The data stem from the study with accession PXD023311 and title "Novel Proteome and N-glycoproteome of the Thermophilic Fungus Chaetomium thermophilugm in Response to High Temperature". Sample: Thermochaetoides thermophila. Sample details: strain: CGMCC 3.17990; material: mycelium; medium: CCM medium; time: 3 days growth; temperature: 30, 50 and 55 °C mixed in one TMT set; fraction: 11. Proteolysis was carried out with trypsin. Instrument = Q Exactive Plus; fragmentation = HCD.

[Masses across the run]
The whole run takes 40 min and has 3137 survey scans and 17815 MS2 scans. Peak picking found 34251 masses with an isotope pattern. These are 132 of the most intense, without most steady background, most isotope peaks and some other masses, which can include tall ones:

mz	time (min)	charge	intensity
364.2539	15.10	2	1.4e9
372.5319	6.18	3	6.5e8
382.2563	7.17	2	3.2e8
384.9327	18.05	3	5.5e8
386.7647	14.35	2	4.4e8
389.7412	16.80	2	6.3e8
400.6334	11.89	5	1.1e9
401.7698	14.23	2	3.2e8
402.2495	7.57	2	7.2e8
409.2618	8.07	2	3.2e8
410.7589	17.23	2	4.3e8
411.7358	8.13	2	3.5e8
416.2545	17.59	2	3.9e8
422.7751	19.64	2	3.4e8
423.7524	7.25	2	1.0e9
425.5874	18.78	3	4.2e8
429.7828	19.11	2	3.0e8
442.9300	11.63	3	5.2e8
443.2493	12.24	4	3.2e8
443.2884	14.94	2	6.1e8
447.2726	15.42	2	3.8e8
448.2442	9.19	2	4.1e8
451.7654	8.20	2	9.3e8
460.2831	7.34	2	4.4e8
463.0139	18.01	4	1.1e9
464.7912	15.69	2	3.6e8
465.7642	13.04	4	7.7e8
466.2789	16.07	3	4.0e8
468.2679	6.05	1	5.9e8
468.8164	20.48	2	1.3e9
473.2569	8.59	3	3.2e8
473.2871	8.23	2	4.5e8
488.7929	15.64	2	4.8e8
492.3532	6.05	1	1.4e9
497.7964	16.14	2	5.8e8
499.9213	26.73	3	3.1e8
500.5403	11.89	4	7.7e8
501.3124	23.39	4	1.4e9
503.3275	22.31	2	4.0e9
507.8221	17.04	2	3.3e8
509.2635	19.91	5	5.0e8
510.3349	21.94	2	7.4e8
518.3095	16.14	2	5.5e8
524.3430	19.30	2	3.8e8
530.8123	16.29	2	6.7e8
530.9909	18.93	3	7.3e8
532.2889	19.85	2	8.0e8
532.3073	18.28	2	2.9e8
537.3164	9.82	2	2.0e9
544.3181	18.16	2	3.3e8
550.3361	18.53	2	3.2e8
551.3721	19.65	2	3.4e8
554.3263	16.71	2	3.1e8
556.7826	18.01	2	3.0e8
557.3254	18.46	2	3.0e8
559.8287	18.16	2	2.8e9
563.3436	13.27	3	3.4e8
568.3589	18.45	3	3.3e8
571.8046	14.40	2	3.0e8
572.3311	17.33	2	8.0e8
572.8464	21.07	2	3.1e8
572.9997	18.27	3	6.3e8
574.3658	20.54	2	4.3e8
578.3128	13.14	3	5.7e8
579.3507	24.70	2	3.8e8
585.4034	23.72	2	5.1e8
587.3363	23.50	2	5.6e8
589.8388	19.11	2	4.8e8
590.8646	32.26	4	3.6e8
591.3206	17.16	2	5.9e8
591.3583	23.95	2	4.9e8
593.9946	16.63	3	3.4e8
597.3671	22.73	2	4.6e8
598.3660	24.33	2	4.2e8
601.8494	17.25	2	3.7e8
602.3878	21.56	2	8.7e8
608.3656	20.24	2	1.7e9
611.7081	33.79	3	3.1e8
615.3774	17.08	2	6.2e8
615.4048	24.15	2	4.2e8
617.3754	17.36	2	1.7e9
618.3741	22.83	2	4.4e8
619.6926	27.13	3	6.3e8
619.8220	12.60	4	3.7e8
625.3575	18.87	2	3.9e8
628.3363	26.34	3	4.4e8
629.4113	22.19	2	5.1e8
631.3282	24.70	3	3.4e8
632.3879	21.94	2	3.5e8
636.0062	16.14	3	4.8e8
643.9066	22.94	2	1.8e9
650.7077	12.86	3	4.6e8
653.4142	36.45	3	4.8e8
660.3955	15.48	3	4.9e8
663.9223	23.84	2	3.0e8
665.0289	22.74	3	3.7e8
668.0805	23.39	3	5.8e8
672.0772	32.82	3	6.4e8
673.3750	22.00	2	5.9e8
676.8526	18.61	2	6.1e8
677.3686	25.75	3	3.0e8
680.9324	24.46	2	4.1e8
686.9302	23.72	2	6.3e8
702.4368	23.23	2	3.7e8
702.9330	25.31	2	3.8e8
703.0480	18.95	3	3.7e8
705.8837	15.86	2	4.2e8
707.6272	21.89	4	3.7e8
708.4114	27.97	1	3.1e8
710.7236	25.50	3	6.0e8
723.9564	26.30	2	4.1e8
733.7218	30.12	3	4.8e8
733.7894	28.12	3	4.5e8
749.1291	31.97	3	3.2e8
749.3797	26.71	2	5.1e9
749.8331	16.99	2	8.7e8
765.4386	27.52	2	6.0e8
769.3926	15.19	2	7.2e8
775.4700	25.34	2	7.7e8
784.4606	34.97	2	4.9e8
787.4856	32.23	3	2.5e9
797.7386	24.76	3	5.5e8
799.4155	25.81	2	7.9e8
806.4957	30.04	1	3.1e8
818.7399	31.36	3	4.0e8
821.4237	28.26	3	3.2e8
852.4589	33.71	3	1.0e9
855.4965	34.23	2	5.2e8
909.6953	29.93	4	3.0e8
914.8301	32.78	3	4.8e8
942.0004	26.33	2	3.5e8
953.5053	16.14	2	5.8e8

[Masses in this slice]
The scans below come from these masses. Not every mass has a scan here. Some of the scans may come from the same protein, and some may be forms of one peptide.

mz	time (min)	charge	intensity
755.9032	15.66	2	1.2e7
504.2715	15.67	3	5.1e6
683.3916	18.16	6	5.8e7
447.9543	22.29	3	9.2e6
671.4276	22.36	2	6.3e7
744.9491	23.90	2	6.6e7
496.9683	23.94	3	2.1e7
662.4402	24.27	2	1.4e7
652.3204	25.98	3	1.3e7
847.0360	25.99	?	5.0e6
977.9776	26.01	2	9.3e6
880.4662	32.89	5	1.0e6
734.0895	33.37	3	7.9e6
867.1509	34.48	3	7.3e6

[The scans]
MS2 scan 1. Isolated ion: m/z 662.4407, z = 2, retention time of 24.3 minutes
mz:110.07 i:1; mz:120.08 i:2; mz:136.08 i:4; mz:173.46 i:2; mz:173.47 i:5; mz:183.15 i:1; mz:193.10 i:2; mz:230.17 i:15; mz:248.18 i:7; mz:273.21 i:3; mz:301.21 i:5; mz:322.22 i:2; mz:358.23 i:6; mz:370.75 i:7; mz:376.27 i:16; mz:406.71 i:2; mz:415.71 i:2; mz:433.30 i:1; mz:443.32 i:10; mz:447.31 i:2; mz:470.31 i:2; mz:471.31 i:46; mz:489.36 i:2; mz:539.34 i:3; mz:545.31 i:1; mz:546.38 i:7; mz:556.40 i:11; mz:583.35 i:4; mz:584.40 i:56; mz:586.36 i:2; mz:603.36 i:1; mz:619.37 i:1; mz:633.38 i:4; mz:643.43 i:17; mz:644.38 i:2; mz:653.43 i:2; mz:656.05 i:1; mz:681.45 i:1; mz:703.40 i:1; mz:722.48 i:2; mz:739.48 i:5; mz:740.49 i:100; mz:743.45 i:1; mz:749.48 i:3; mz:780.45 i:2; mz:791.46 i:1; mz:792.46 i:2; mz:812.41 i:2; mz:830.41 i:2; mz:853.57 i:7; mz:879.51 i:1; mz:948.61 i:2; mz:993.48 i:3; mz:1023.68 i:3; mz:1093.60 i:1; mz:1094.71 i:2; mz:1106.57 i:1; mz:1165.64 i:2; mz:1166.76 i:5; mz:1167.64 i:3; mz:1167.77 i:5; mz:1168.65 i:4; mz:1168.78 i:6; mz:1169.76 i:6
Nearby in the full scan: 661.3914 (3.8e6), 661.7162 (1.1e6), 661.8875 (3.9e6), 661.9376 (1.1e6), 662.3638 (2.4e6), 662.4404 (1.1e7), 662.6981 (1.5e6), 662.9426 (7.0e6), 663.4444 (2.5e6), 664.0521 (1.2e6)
Best hit: [TMT6plex]-AGLIPPGIK[TMT6plex]
Probability: 0.99
Next best: -
Explained peaks:
m/z 230.17: cleaved tag
m/z 273.21: a1
m/z 301.21: b1
m/z 322.22: y4++
m/z 358.23: b2
m/z 370.75: y5++
m/z 376.27: y1
m/z 443.32: a3
m/z 471.31: b3
m/z 489.36: y2
m/z 546.38: y3
m/z 556.40: a4
m/z 584.40: b4
m/z 643.43: y4
m/z 653.43: precursor-H2O++
m/z 681.45: b5
m/z 740.49: y5
m/z 853.57: y6
m/z 948.61: b8
m/z 1023.68: y8

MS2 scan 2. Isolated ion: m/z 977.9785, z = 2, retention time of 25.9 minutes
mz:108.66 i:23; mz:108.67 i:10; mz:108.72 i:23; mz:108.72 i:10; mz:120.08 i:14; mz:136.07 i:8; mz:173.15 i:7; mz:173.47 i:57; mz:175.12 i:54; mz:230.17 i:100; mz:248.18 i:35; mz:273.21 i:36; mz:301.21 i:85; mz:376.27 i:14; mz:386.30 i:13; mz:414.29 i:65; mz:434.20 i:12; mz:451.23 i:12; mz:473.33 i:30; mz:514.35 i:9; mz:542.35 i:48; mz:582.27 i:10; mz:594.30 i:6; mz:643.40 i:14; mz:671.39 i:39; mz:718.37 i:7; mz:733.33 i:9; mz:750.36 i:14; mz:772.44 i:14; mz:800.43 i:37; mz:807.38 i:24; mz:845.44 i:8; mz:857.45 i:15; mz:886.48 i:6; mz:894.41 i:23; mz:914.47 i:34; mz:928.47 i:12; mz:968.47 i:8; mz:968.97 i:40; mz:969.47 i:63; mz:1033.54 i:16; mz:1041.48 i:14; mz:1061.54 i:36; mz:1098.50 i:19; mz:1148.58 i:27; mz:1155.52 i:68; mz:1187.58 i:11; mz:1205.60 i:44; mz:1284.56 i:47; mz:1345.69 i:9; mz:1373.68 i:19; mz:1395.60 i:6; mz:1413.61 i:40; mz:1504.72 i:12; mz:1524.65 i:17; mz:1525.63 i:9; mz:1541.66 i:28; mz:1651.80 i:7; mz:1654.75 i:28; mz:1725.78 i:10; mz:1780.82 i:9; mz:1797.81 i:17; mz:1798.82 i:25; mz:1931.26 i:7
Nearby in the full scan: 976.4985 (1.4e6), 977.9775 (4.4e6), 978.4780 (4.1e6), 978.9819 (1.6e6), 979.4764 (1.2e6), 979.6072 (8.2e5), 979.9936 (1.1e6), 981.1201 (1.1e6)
Best hit: [TMT6plex]-ALQEEGGFSGPAMFER
Probability: 0.99
Next best: -
Explained peaks:
m/z 120.08: F immonium
m/z 175.12: y1
m/z 230.17: cleaved tag
m/z 273.21: a1
m/z 301.21: b1
m/z 386.30: a2
m/z 414.29: b2
m/z 434.20: y3-NH3
m/z 451.23: y3
m/z 514.35: a3
m/z 542.35: b3
m/z 582.27: y4
m/z 643.40: a4
m/z 671.39: b4
m/z 733.33: y6-NH3
m/z 750.36: y6
m/z 772.44: a5
m/z 800.43: b5
m/z 807.38: y7
m/z 857.45: b6
m/z 886.48: a7
m/z 894.41: y8
m/z 914.47: b7
m/z 968.97: precursor-H2O++
m/z 969.47: precursor-NH3++
m/z 1033.54: a8
m/z 1041.48: y9
m/z 1061.54: b8
m/z 1098.50: y10
m/z 1148.58: b9
m/z 1155.52: y11
m/z 1187.58: b10-H2O
m/z 1205.60: b10
m/z 1284.56: y12
m/z 1345.69: a12
m/z 1373.68: b12
m/z 1395.60: y13-H2O
m/z 1413.61: y13
m/z 1504.72: b13
m/z 1524.65: y14-NH3
m/z 1541.66: y14
m/z 1651.80: b14
m/z 1654.75: y15
m/z 1780.82: b15

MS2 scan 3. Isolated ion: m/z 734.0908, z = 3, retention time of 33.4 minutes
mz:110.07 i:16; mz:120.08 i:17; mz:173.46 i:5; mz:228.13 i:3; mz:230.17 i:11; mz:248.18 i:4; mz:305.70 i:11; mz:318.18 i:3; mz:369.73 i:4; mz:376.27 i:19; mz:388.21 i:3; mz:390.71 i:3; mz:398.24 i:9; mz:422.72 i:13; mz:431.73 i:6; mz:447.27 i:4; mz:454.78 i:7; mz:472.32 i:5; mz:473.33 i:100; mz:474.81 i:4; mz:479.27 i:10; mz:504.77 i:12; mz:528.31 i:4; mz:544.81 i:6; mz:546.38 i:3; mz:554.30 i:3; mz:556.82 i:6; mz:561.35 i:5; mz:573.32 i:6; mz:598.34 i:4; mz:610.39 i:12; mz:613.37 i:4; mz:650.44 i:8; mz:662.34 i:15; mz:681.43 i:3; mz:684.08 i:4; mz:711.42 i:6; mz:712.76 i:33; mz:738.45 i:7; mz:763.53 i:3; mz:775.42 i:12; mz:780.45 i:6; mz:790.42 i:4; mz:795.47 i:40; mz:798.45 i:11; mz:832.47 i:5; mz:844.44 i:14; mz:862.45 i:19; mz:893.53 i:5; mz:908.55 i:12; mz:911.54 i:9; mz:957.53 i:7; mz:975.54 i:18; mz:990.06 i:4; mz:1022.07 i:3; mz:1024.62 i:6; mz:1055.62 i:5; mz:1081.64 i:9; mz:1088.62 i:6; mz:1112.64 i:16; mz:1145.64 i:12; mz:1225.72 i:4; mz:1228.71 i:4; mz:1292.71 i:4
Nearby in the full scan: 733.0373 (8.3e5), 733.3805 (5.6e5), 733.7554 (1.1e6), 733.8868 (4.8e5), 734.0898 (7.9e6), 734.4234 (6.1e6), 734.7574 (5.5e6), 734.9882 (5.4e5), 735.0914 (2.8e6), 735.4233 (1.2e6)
Best hit: [TMT6plex]-M[Oxidation]EGVISIIGFLGGAHPK[TMT6plex]
Probability: 0.99
Next best: -
Explained peaks:
m/z 110.07: H immonium
m/z 120.08: F immonium
m/z 228.13: internal-LGG
m/z 230.17: cleaved tag
m/z 305.70: y3++
m/z 318.18: internal-IGF
m/z 369.73: y5++
m/z 376.27: y1
m/z 398.24: y6++
m/z 454.78: y7++
m/z 473.33: y2
m/z 528.31: y8++
m/z 556.82: y9++
m/z 598.34: b4-CH4SO
m/z 610.39: y3
m/z 613.37: y10++
m/z 662.34: b4
m/z 681.43: y4
m/z 711.42: b5-CH4SO
m/z 712.76: precursor-CH4SO+++
m/z 738.45: y5
m/z 775.42: b5
m/z 795.47: y6
m/z 798.45: b6-CH4SO
m/z 844.44: b6-H2O
m/z 862.45: b6
m/z 908.55: y7
m/z 911.54: b7-CH4SO
m/z 957.53: b7-H2O
m/z 975.54: b7
m/z 1024.62: b8-CH4SO
m/z 1055.62: y8
m/z 1081.64: b9-CH4SO
m/z 1088.62: b8
m/z 1112.64: y9
m/z 1145.64: b9
m/z 1225.72: y10
m/z 1228.71: b10-CH4SO
m/z 1292.71: b10

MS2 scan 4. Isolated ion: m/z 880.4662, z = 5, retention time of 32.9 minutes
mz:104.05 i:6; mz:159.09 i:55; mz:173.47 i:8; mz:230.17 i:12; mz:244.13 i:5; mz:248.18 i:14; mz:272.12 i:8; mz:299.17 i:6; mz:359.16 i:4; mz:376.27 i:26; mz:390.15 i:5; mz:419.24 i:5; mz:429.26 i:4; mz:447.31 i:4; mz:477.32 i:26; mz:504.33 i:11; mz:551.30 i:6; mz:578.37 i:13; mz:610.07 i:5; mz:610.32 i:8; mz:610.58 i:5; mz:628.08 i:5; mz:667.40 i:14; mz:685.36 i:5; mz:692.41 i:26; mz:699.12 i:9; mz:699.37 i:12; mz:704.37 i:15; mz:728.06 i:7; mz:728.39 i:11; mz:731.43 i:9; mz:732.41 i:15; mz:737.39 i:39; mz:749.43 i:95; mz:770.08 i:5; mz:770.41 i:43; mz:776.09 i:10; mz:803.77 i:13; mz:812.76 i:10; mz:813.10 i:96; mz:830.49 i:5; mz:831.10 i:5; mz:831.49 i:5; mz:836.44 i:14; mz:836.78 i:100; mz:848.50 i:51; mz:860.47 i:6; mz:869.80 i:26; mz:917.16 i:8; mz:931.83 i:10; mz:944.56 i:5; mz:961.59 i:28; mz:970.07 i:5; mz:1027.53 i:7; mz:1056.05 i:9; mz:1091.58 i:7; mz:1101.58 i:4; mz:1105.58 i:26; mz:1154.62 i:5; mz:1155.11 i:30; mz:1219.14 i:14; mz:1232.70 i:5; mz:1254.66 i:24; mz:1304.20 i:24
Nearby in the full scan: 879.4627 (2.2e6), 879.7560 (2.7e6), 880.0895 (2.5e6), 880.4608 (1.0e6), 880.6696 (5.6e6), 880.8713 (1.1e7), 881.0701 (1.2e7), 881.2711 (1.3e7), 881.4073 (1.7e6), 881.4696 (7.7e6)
Best hit: VMVK[TMT6plex]VSPDEDHDTQIEGVVQAVWMSGVDGVIVGNTTK[TMT6plex]
Probability: 0.60
Next best: -
Explained peaks:
m/z 104.05: M immonium
m/z 159.09: W immonium
m/z 230.17: cleaved tag
m/z 244.13: internal-SGV
m/z 272.12: internal-GVD
m/z 299.17: internal-VQA
m/z 359.16: internal-SGVD
m/z 376.27: y1
m/z 477.32: y2
m/z 578.37: y3
m/z 692.41: y4
m/z 731.43: y5-H2O
m/z 732.41: y5-NH3
m/z 749.43: y5
m/z 830.49: y6-H2O
m/z 848.50: y6
m/z 944.56: y7-NH3
m/z 961.59: y7
m/z 1232.70: y10

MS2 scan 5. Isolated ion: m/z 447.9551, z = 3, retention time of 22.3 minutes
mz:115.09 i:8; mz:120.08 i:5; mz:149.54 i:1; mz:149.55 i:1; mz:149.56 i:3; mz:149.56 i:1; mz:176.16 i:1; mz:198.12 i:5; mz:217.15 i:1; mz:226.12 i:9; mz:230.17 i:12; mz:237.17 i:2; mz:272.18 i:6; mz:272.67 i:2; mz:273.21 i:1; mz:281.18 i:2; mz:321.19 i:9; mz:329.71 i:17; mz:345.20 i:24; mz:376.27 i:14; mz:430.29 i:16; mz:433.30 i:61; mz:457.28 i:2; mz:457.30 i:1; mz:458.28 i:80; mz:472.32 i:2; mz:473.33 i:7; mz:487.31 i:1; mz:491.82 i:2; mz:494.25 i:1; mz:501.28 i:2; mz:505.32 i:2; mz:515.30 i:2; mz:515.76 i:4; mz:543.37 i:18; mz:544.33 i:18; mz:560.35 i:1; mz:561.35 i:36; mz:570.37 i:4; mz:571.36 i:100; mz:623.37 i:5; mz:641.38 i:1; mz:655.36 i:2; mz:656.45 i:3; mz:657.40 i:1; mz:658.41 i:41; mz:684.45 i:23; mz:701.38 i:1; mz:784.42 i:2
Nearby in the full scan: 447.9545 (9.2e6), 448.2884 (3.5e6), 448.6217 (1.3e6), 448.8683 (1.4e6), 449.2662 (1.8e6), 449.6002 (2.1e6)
Best hit: [TMT6plex]-DLIIPQGK[TMT6plex]
Probability: 0.99
Next best: -
Explained peaks:
m/z 198.12: internal-PQ-CO
m/z 217.15: y2++
m/z 226.12: internal-PQ
m/z 230.17: cleaved tag
m/z 272.67: y3-NH3++
m/z 281.18: y3++
m/z 321.19: y4-NH3++
m/z 329.71: y4++
m/z 345.20: b1
m/z 376.27: y1
m/z 430.29: a2
m/z 433.30: y2
m/z 458.28: b2
m/z 543.37: a3
m/z 544.33: y3-NH3
m/z 561.35: y3
m/z 571.36: b3
m/z 641.38: y4-NH3
m/z 656.45: a4
m/z 658.41: y4
m/z 684.45: b4

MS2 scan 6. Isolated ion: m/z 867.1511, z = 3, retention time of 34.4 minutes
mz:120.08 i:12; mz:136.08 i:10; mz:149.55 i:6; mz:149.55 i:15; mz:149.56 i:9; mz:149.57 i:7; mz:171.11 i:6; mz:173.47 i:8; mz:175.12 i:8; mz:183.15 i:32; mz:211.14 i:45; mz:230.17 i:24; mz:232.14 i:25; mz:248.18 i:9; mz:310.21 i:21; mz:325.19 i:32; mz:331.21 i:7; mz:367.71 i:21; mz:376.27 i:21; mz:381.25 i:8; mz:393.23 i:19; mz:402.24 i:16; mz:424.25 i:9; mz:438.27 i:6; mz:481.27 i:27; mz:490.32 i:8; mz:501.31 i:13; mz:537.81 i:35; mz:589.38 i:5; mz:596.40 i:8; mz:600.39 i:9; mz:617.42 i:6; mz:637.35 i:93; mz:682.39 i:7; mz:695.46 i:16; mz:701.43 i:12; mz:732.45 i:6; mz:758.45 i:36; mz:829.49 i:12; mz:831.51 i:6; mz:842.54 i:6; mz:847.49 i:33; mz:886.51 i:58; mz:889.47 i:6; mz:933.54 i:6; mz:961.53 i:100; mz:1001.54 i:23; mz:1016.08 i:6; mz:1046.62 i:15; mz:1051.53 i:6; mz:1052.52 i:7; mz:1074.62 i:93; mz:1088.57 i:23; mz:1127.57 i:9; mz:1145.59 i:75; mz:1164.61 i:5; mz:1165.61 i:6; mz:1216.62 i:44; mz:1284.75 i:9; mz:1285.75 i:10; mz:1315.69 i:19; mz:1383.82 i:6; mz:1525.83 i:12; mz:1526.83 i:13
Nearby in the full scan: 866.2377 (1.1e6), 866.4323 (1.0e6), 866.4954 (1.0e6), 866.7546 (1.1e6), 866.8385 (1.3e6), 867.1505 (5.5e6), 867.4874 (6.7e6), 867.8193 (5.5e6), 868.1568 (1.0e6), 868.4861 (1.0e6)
Best hit: [TMT6plex]-YPFPLNLPIVAGSDGAGTVVAVGR
Probability: 0.99
Next best: -
Explained peaks:
m/z 120.08: F immonium
m/z 136.08: Y immonium
m/z 171.11: internal-VA
m/z 175.12: y1
m/z 183.15: internal-PL-CO
m/z 211.14: internal-PL
m/z 230.17: cleaved tag
m/z 232.14: y2
m/z 310.21: internal-PIV
m/z 325.19: internal-PLN
m/z 331.21: y3
m/z 381.25: internal-PIVA
m/z 393.23: b1
m/z 402.24: y4
m/z 438.27: internal-PLNL
m/z 501.31: y5
m/z 600.39: y6
m/z 637.35: b3
m/z 682.39: internal-PFPLNL
m/z 701.43: y7
m/z 758.45: y8
m/z 829.49: y9
m/z 847.49: b5
m/z 886.51: y10
m/z 933.54: a6
m/z 961.53: b6
m/z 1001.54: y11
m/z 1046.62: a7
m/z 1074.62: b7
m/z 1088.57: y12
m/z 1127.57: y13-H2O
m/z 1145.59: y13
m/z 1216.62: y14
m/z 1284.75: b9
m/z 1285.75: b9 isotope
m/z 1315.69: y15
m/z 1383.82: b10
m/z 1525.83: y17
m/z 1526.83: y17 isotope

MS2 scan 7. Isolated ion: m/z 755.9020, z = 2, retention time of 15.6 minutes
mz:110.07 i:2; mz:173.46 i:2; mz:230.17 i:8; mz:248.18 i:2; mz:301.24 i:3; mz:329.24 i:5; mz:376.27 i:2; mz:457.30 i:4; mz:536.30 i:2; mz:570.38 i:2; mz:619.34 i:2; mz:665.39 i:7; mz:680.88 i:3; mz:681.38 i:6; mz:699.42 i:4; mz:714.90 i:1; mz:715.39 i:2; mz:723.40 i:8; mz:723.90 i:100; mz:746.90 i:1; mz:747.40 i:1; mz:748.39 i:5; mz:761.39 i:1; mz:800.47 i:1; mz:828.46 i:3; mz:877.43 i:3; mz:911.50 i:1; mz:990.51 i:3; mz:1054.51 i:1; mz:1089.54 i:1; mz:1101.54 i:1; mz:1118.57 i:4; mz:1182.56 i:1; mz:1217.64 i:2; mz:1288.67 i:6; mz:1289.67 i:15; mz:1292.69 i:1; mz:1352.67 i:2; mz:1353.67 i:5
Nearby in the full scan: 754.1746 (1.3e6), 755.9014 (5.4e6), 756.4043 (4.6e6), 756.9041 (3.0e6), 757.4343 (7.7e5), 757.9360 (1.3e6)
Best hit: [TMT6plex]-VQLEEM[Oxidation]C[Carbamidomethyl]K[TMT6plex]
Probability: 0.90
Next best: -
Explained peaks:
m/z 230.17: cleaved tag
m/z 301.24: a1
m/z 329.24: b1
m/z 376.27: y1
m/z 457.30: b2
m/z 536.30: y2
m/z 570.38: b3
m/z 619.34: y3-CH4SO
m/z 699.42: b4
m/z 723.90: precursor-CH4SO++
m/z 746.90: precursor-H2O++
m/z 747.40: precursor-H2O++ isotope
m/z 748.39: y4-CH4SO
m/z 800.47: a5
m/z 828.46: b5
m/z 877.43: y5-CH4SO
m/z 911.50: b6-CH4SO
m/z 990.51: y6-CH4SO
m/z 1054.51: y6
m/z 1118.57: y7-CH4SO
m/z 1182.56: y7

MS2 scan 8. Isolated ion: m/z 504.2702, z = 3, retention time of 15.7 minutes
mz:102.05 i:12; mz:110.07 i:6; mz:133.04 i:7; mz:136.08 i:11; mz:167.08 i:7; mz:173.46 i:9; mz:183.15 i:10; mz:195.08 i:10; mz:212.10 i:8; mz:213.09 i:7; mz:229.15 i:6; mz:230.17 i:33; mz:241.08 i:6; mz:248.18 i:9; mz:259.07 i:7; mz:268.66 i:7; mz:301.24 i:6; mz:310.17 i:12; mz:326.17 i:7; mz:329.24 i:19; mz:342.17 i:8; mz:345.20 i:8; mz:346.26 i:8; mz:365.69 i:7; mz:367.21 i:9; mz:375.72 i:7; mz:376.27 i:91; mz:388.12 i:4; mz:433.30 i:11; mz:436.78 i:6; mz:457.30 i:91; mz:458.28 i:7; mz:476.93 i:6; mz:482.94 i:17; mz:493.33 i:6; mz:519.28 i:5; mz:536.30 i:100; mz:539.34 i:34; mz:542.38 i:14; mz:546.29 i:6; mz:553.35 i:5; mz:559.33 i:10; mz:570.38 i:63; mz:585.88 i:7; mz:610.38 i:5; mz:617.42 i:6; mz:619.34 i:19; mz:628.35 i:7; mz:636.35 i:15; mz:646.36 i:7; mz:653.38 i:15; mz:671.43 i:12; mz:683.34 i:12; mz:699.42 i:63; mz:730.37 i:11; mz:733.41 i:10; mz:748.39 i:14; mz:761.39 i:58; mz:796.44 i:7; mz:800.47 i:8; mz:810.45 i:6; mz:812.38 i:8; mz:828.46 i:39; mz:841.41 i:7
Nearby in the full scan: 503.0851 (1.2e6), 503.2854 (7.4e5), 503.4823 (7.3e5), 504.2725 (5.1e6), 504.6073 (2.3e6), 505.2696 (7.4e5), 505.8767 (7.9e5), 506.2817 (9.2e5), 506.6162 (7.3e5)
Same neutral mass as scan 7, at another charge and at about the same time. The peaks in common include scan 7's b1, b2, b3, b4, b5, y1 and y2.
Best hit: [TMT6plex]-VQLEEM[Oxidation]C[Carbamidomethyl]K[TMT6plex]
Probability: 0.99
Next best: -
Explained peaks:
m/z 102.05: E immonium
m/z 133.04: C(cam) immonium
m/z 230.17: cleaved tag
m/z 268.66: y2++
m/z 301.24: a1
m/z 310.17: y3-CH4SO++
m/z 329.24: b1
m/z 342.17: y3++
m/z 376.27: y1
m/z 457.30: b2
m/z 482.94: precursor-CH4SO+++
m/z 519.28: y2-NH3
m/z 536.30: y2
m/z 542.38: a3
m/z 553.35: b3-NH3
m/z 570.38: b3
m/z 619.34: y3-CH4SO
m/z 671.43: a4
m/z 683.34: y3
m/z 699.42: b4
m/z 748.39: y4-CH4SO
m/z 800.47: a5
m/z 810.45: b5-H2O
m/z 812.38: y4
m/z 828.46: b5

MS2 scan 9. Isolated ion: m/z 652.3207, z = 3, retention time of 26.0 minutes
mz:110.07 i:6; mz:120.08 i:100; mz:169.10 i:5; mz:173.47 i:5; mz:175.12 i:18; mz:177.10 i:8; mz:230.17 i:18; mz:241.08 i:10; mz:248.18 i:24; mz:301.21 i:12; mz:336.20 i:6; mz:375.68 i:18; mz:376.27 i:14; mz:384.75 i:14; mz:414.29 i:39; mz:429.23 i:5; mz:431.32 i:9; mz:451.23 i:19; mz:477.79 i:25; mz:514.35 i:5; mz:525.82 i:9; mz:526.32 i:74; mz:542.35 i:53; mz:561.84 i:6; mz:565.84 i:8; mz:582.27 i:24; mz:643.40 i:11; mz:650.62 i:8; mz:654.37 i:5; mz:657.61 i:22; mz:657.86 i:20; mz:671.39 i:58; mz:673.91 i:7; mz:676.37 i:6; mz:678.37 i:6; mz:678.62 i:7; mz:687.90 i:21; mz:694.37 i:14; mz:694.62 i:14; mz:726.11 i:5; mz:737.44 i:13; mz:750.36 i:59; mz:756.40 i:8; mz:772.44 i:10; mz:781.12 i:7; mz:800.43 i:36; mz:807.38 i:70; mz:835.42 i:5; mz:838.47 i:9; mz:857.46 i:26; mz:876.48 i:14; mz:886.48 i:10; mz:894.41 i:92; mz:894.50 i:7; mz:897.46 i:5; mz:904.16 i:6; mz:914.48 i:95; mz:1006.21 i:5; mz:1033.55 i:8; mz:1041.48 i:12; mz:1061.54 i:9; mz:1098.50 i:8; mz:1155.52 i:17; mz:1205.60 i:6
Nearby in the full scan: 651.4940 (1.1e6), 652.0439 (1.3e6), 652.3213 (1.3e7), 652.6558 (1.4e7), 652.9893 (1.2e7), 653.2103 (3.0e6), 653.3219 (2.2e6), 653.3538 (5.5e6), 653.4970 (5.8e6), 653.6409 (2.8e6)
Same neutral mass as scan 2, at another charge and at about the same time. The peaks in common include scan 2's y3, y4, y6, y7, y8, y9, y10 and y11.
Best hit: [TMT6plex]-ALQEEGGFSGPAMFER
Probability: 0.99
Next best: -
Explained peaks:
m/z 120.08: F immonium
m/z 169.10: internal-PA
m/z 175.12: y1
m/z 230.17: cleaved tag
m/z 301.21: b1
m/z 375.68: y6++
m/z 414.29: b2
m/z 451.23: y3
m/z 514.35: a3
m/z 542.35: b3
m/z 582.27: y4
m/z 643.40: a4
m/z 654.37: b4-NH3
m/z 671.39: b4
m/z 750.36: y6
m/z 772.44: a5
m/z 800.43: b5
m/z 807.38: y7
m/z 857.46: b6
m/z 886.48: a7
m/z 894.41: y8
m/z 914.48: b7
m/z 1033.55: a8
m/z 1041.48: y9
m/z 1061.54: b8
m/z 1098.50: y10
m/z 1155.52: y11
m/z 1205.60: b10

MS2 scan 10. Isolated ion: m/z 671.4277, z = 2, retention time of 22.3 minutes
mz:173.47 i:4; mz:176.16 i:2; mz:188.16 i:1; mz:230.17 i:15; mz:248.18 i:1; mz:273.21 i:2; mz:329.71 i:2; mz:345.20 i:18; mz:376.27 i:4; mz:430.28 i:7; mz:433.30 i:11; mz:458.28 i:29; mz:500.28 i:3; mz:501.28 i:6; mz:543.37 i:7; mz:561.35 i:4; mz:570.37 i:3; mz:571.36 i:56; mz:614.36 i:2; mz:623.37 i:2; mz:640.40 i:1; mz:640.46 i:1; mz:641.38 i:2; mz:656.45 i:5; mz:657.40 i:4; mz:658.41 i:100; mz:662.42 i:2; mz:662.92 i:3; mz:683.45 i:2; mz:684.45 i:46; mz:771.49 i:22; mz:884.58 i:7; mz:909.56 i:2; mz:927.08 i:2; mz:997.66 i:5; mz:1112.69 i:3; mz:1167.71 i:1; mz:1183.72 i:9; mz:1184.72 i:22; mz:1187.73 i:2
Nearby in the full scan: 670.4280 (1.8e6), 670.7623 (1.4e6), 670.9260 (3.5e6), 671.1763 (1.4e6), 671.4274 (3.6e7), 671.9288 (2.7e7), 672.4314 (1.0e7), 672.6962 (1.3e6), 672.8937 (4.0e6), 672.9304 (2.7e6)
Same neutral mass as scan 5, in a different charge state and at about the same time. Recurring here: scan 5's b2, b3, b4, y1, y2, y3, y4 and y4++.
Best hit: [TMT6plex]-DLIIPQGK[TMT6plex]
Probability: 0.99
Next best: -
Explained peaks:
m/z 230.17: cleaved tag
m/z 329.71: y4++
m/z 345.20: b1
m/z 376.27: y1
m/z 430.28: a2
m/z 433.30: y2
m/z 458.28: b2
m/z 543.37: a3
m/z 561.35: y3
m/z 571.36: b3
m/z 640.40: y4-H2O
m/z 641.38: y4-NH3
m/z 656.45: a4
m/z 658.41: y4
m/z 662.42: precursor-H2O++
m/z 662.92: precursor-NH3++
m/z 684.45: b4
m/z 771.49: y5
m/z 884.58: y6
m/z 909.56: b6
m/z 997.66: y7

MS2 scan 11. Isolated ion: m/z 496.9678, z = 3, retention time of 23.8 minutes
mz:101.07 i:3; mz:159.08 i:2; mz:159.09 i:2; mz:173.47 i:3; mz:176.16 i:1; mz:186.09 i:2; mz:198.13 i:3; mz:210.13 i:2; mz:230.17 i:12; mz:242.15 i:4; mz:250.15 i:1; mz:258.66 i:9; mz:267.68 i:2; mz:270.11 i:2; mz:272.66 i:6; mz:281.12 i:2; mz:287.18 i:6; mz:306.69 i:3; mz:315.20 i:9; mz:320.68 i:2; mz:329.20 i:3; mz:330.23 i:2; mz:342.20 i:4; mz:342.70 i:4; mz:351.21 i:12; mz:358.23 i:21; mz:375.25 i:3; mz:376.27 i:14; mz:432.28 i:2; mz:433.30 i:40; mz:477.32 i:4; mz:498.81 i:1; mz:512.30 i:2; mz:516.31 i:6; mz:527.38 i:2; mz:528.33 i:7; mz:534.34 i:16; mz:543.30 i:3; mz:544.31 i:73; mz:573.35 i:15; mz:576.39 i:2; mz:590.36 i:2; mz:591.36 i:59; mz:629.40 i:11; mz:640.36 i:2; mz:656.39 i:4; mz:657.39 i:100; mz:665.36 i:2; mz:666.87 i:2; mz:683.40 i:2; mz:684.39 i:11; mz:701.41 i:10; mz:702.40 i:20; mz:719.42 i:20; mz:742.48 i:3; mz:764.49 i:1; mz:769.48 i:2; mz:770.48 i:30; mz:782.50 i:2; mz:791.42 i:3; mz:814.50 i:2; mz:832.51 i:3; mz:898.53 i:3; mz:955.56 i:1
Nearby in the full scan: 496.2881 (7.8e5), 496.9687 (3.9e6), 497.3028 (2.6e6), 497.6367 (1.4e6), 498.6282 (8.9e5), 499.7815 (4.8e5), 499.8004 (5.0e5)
Best hit: [TMT6plex]-QWLIQGTGK[TMT6plex]
Probability: 0.99
Next best: -
Explained peaks:
m/z 101.07: Q immonium
m/z 159.08: internal-GT
m/z 159.09: W immonium
m/z 186.09: internal-QG
m/z 230.17: cleaved tag
m/z 242.15: internal-IQ
m/z 267.68: y3++
m/z 287.18: y4-H2O++
m/z 330.23: a1
m/z 351.21: y5-H2O++
m/z 358.23: b1
m/z 376.27: y1
m/z 433.30: y2
m/z 516.31: a2
m/z 534.34: y3
m/z 544.31: b2
m/z 573.35: y4-H2O
m/z 591.36: y4
m/z 629.40: a3
m/z 640.36: b3-NH3
m/z 657.39: b3
m/z 701.41: y5-H2O
m/z 702.40: y5-NH3
m/z 719.42: y5
m/z 742.48: a4
m/z 770.48: b4
m/z 814.50: y6-H2O
m/z 832.51: y6
m/z 898.53: b5
m/z 955.56: b6

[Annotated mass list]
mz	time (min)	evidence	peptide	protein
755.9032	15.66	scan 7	[TMT6plex]-VQLEEM[Oxidation]C[Carbamidomethyl]K[TMT6plex]	Alcohol dehydrogenase-like protein (G0SB93)
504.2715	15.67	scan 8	[TMT6plex]-VQLEEM[Oxidation]C[Carbamidomethyl]K[TMT6plex]	Alcohol dehydrogenase-like protein (G0SB93)
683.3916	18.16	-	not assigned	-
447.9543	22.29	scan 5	[TMT6plex]-DLIIPQGK[TMT6plex]	Alcohol dehydrogenase-like protein (G0SB93)
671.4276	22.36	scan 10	[TMT6plex]-DLIIPQGK[TMT6plex]	Alcohol dehydrogenase-like protein (G0SB93)
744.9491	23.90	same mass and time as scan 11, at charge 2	[TMT6plex]-QWLIQGTGK[TMT6plex]	Alcohol dehydrogenase-like protein (G0SB93)
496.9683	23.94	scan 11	[TMT6plex]-QWLIQGTGK[TMT6plex]	Alcohol dehydrogenase-like protein (G0SB93)
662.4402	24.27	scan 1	[TMT6plex]-AGLIPPGIK[TMT6plex]	Putative dihydroorotate protein (G0S7X5)
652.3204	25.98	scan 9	[TMT6plex]-ALQEEGGFSGPAMFER	Putative dihydroorotate protein (G0S7X5)
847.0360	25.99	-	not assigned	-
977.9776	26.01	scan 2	[TMT6plex]-ALQEEGGFSGPAMFER	Putative dihydroorotate protein (G0S7X5)
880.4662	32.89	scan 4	VMVK[TMT6plex]VSPDEDHDTQIEGVVQAVWMSGVDGVIVGNTTK[TMT6plex] (uncertain)	Putative dihydroorotate protein (G0S7X5), if the peptide is right
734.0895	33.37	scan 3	[TMT6plex]-M[Oxidation]EGVISIIGFLGGAHPK[TMT6plex]	Alcohol dehydrogenase-like protein (G0SB93)
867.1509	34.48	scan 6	[TMT6plex]-YPFPLNLPIVAGSDGAGTVVAVGR	Alcohol dehydrogenase-like protein (G0SB93)

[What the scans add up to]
- Scans 1, 2 and 9: 2 peptides of Putative dihydroorotate protein (CTHT_0037330, G0S7X5, Chaetomium thermophilum). These scans cover residues 373-381 and 389-404 of its 499 residues. Scan 4 may belong here too.
- Scans 3, 5, 6, 7, 8, 10 and 11: 5 peptides of Alcohol dehydrogenase-like protein (CTHT_0049370, G0SB93, Chaetomium thermophilum). These scans cover residues 9-17, 50-81, 259-275 and 297-304 of its 346 residues.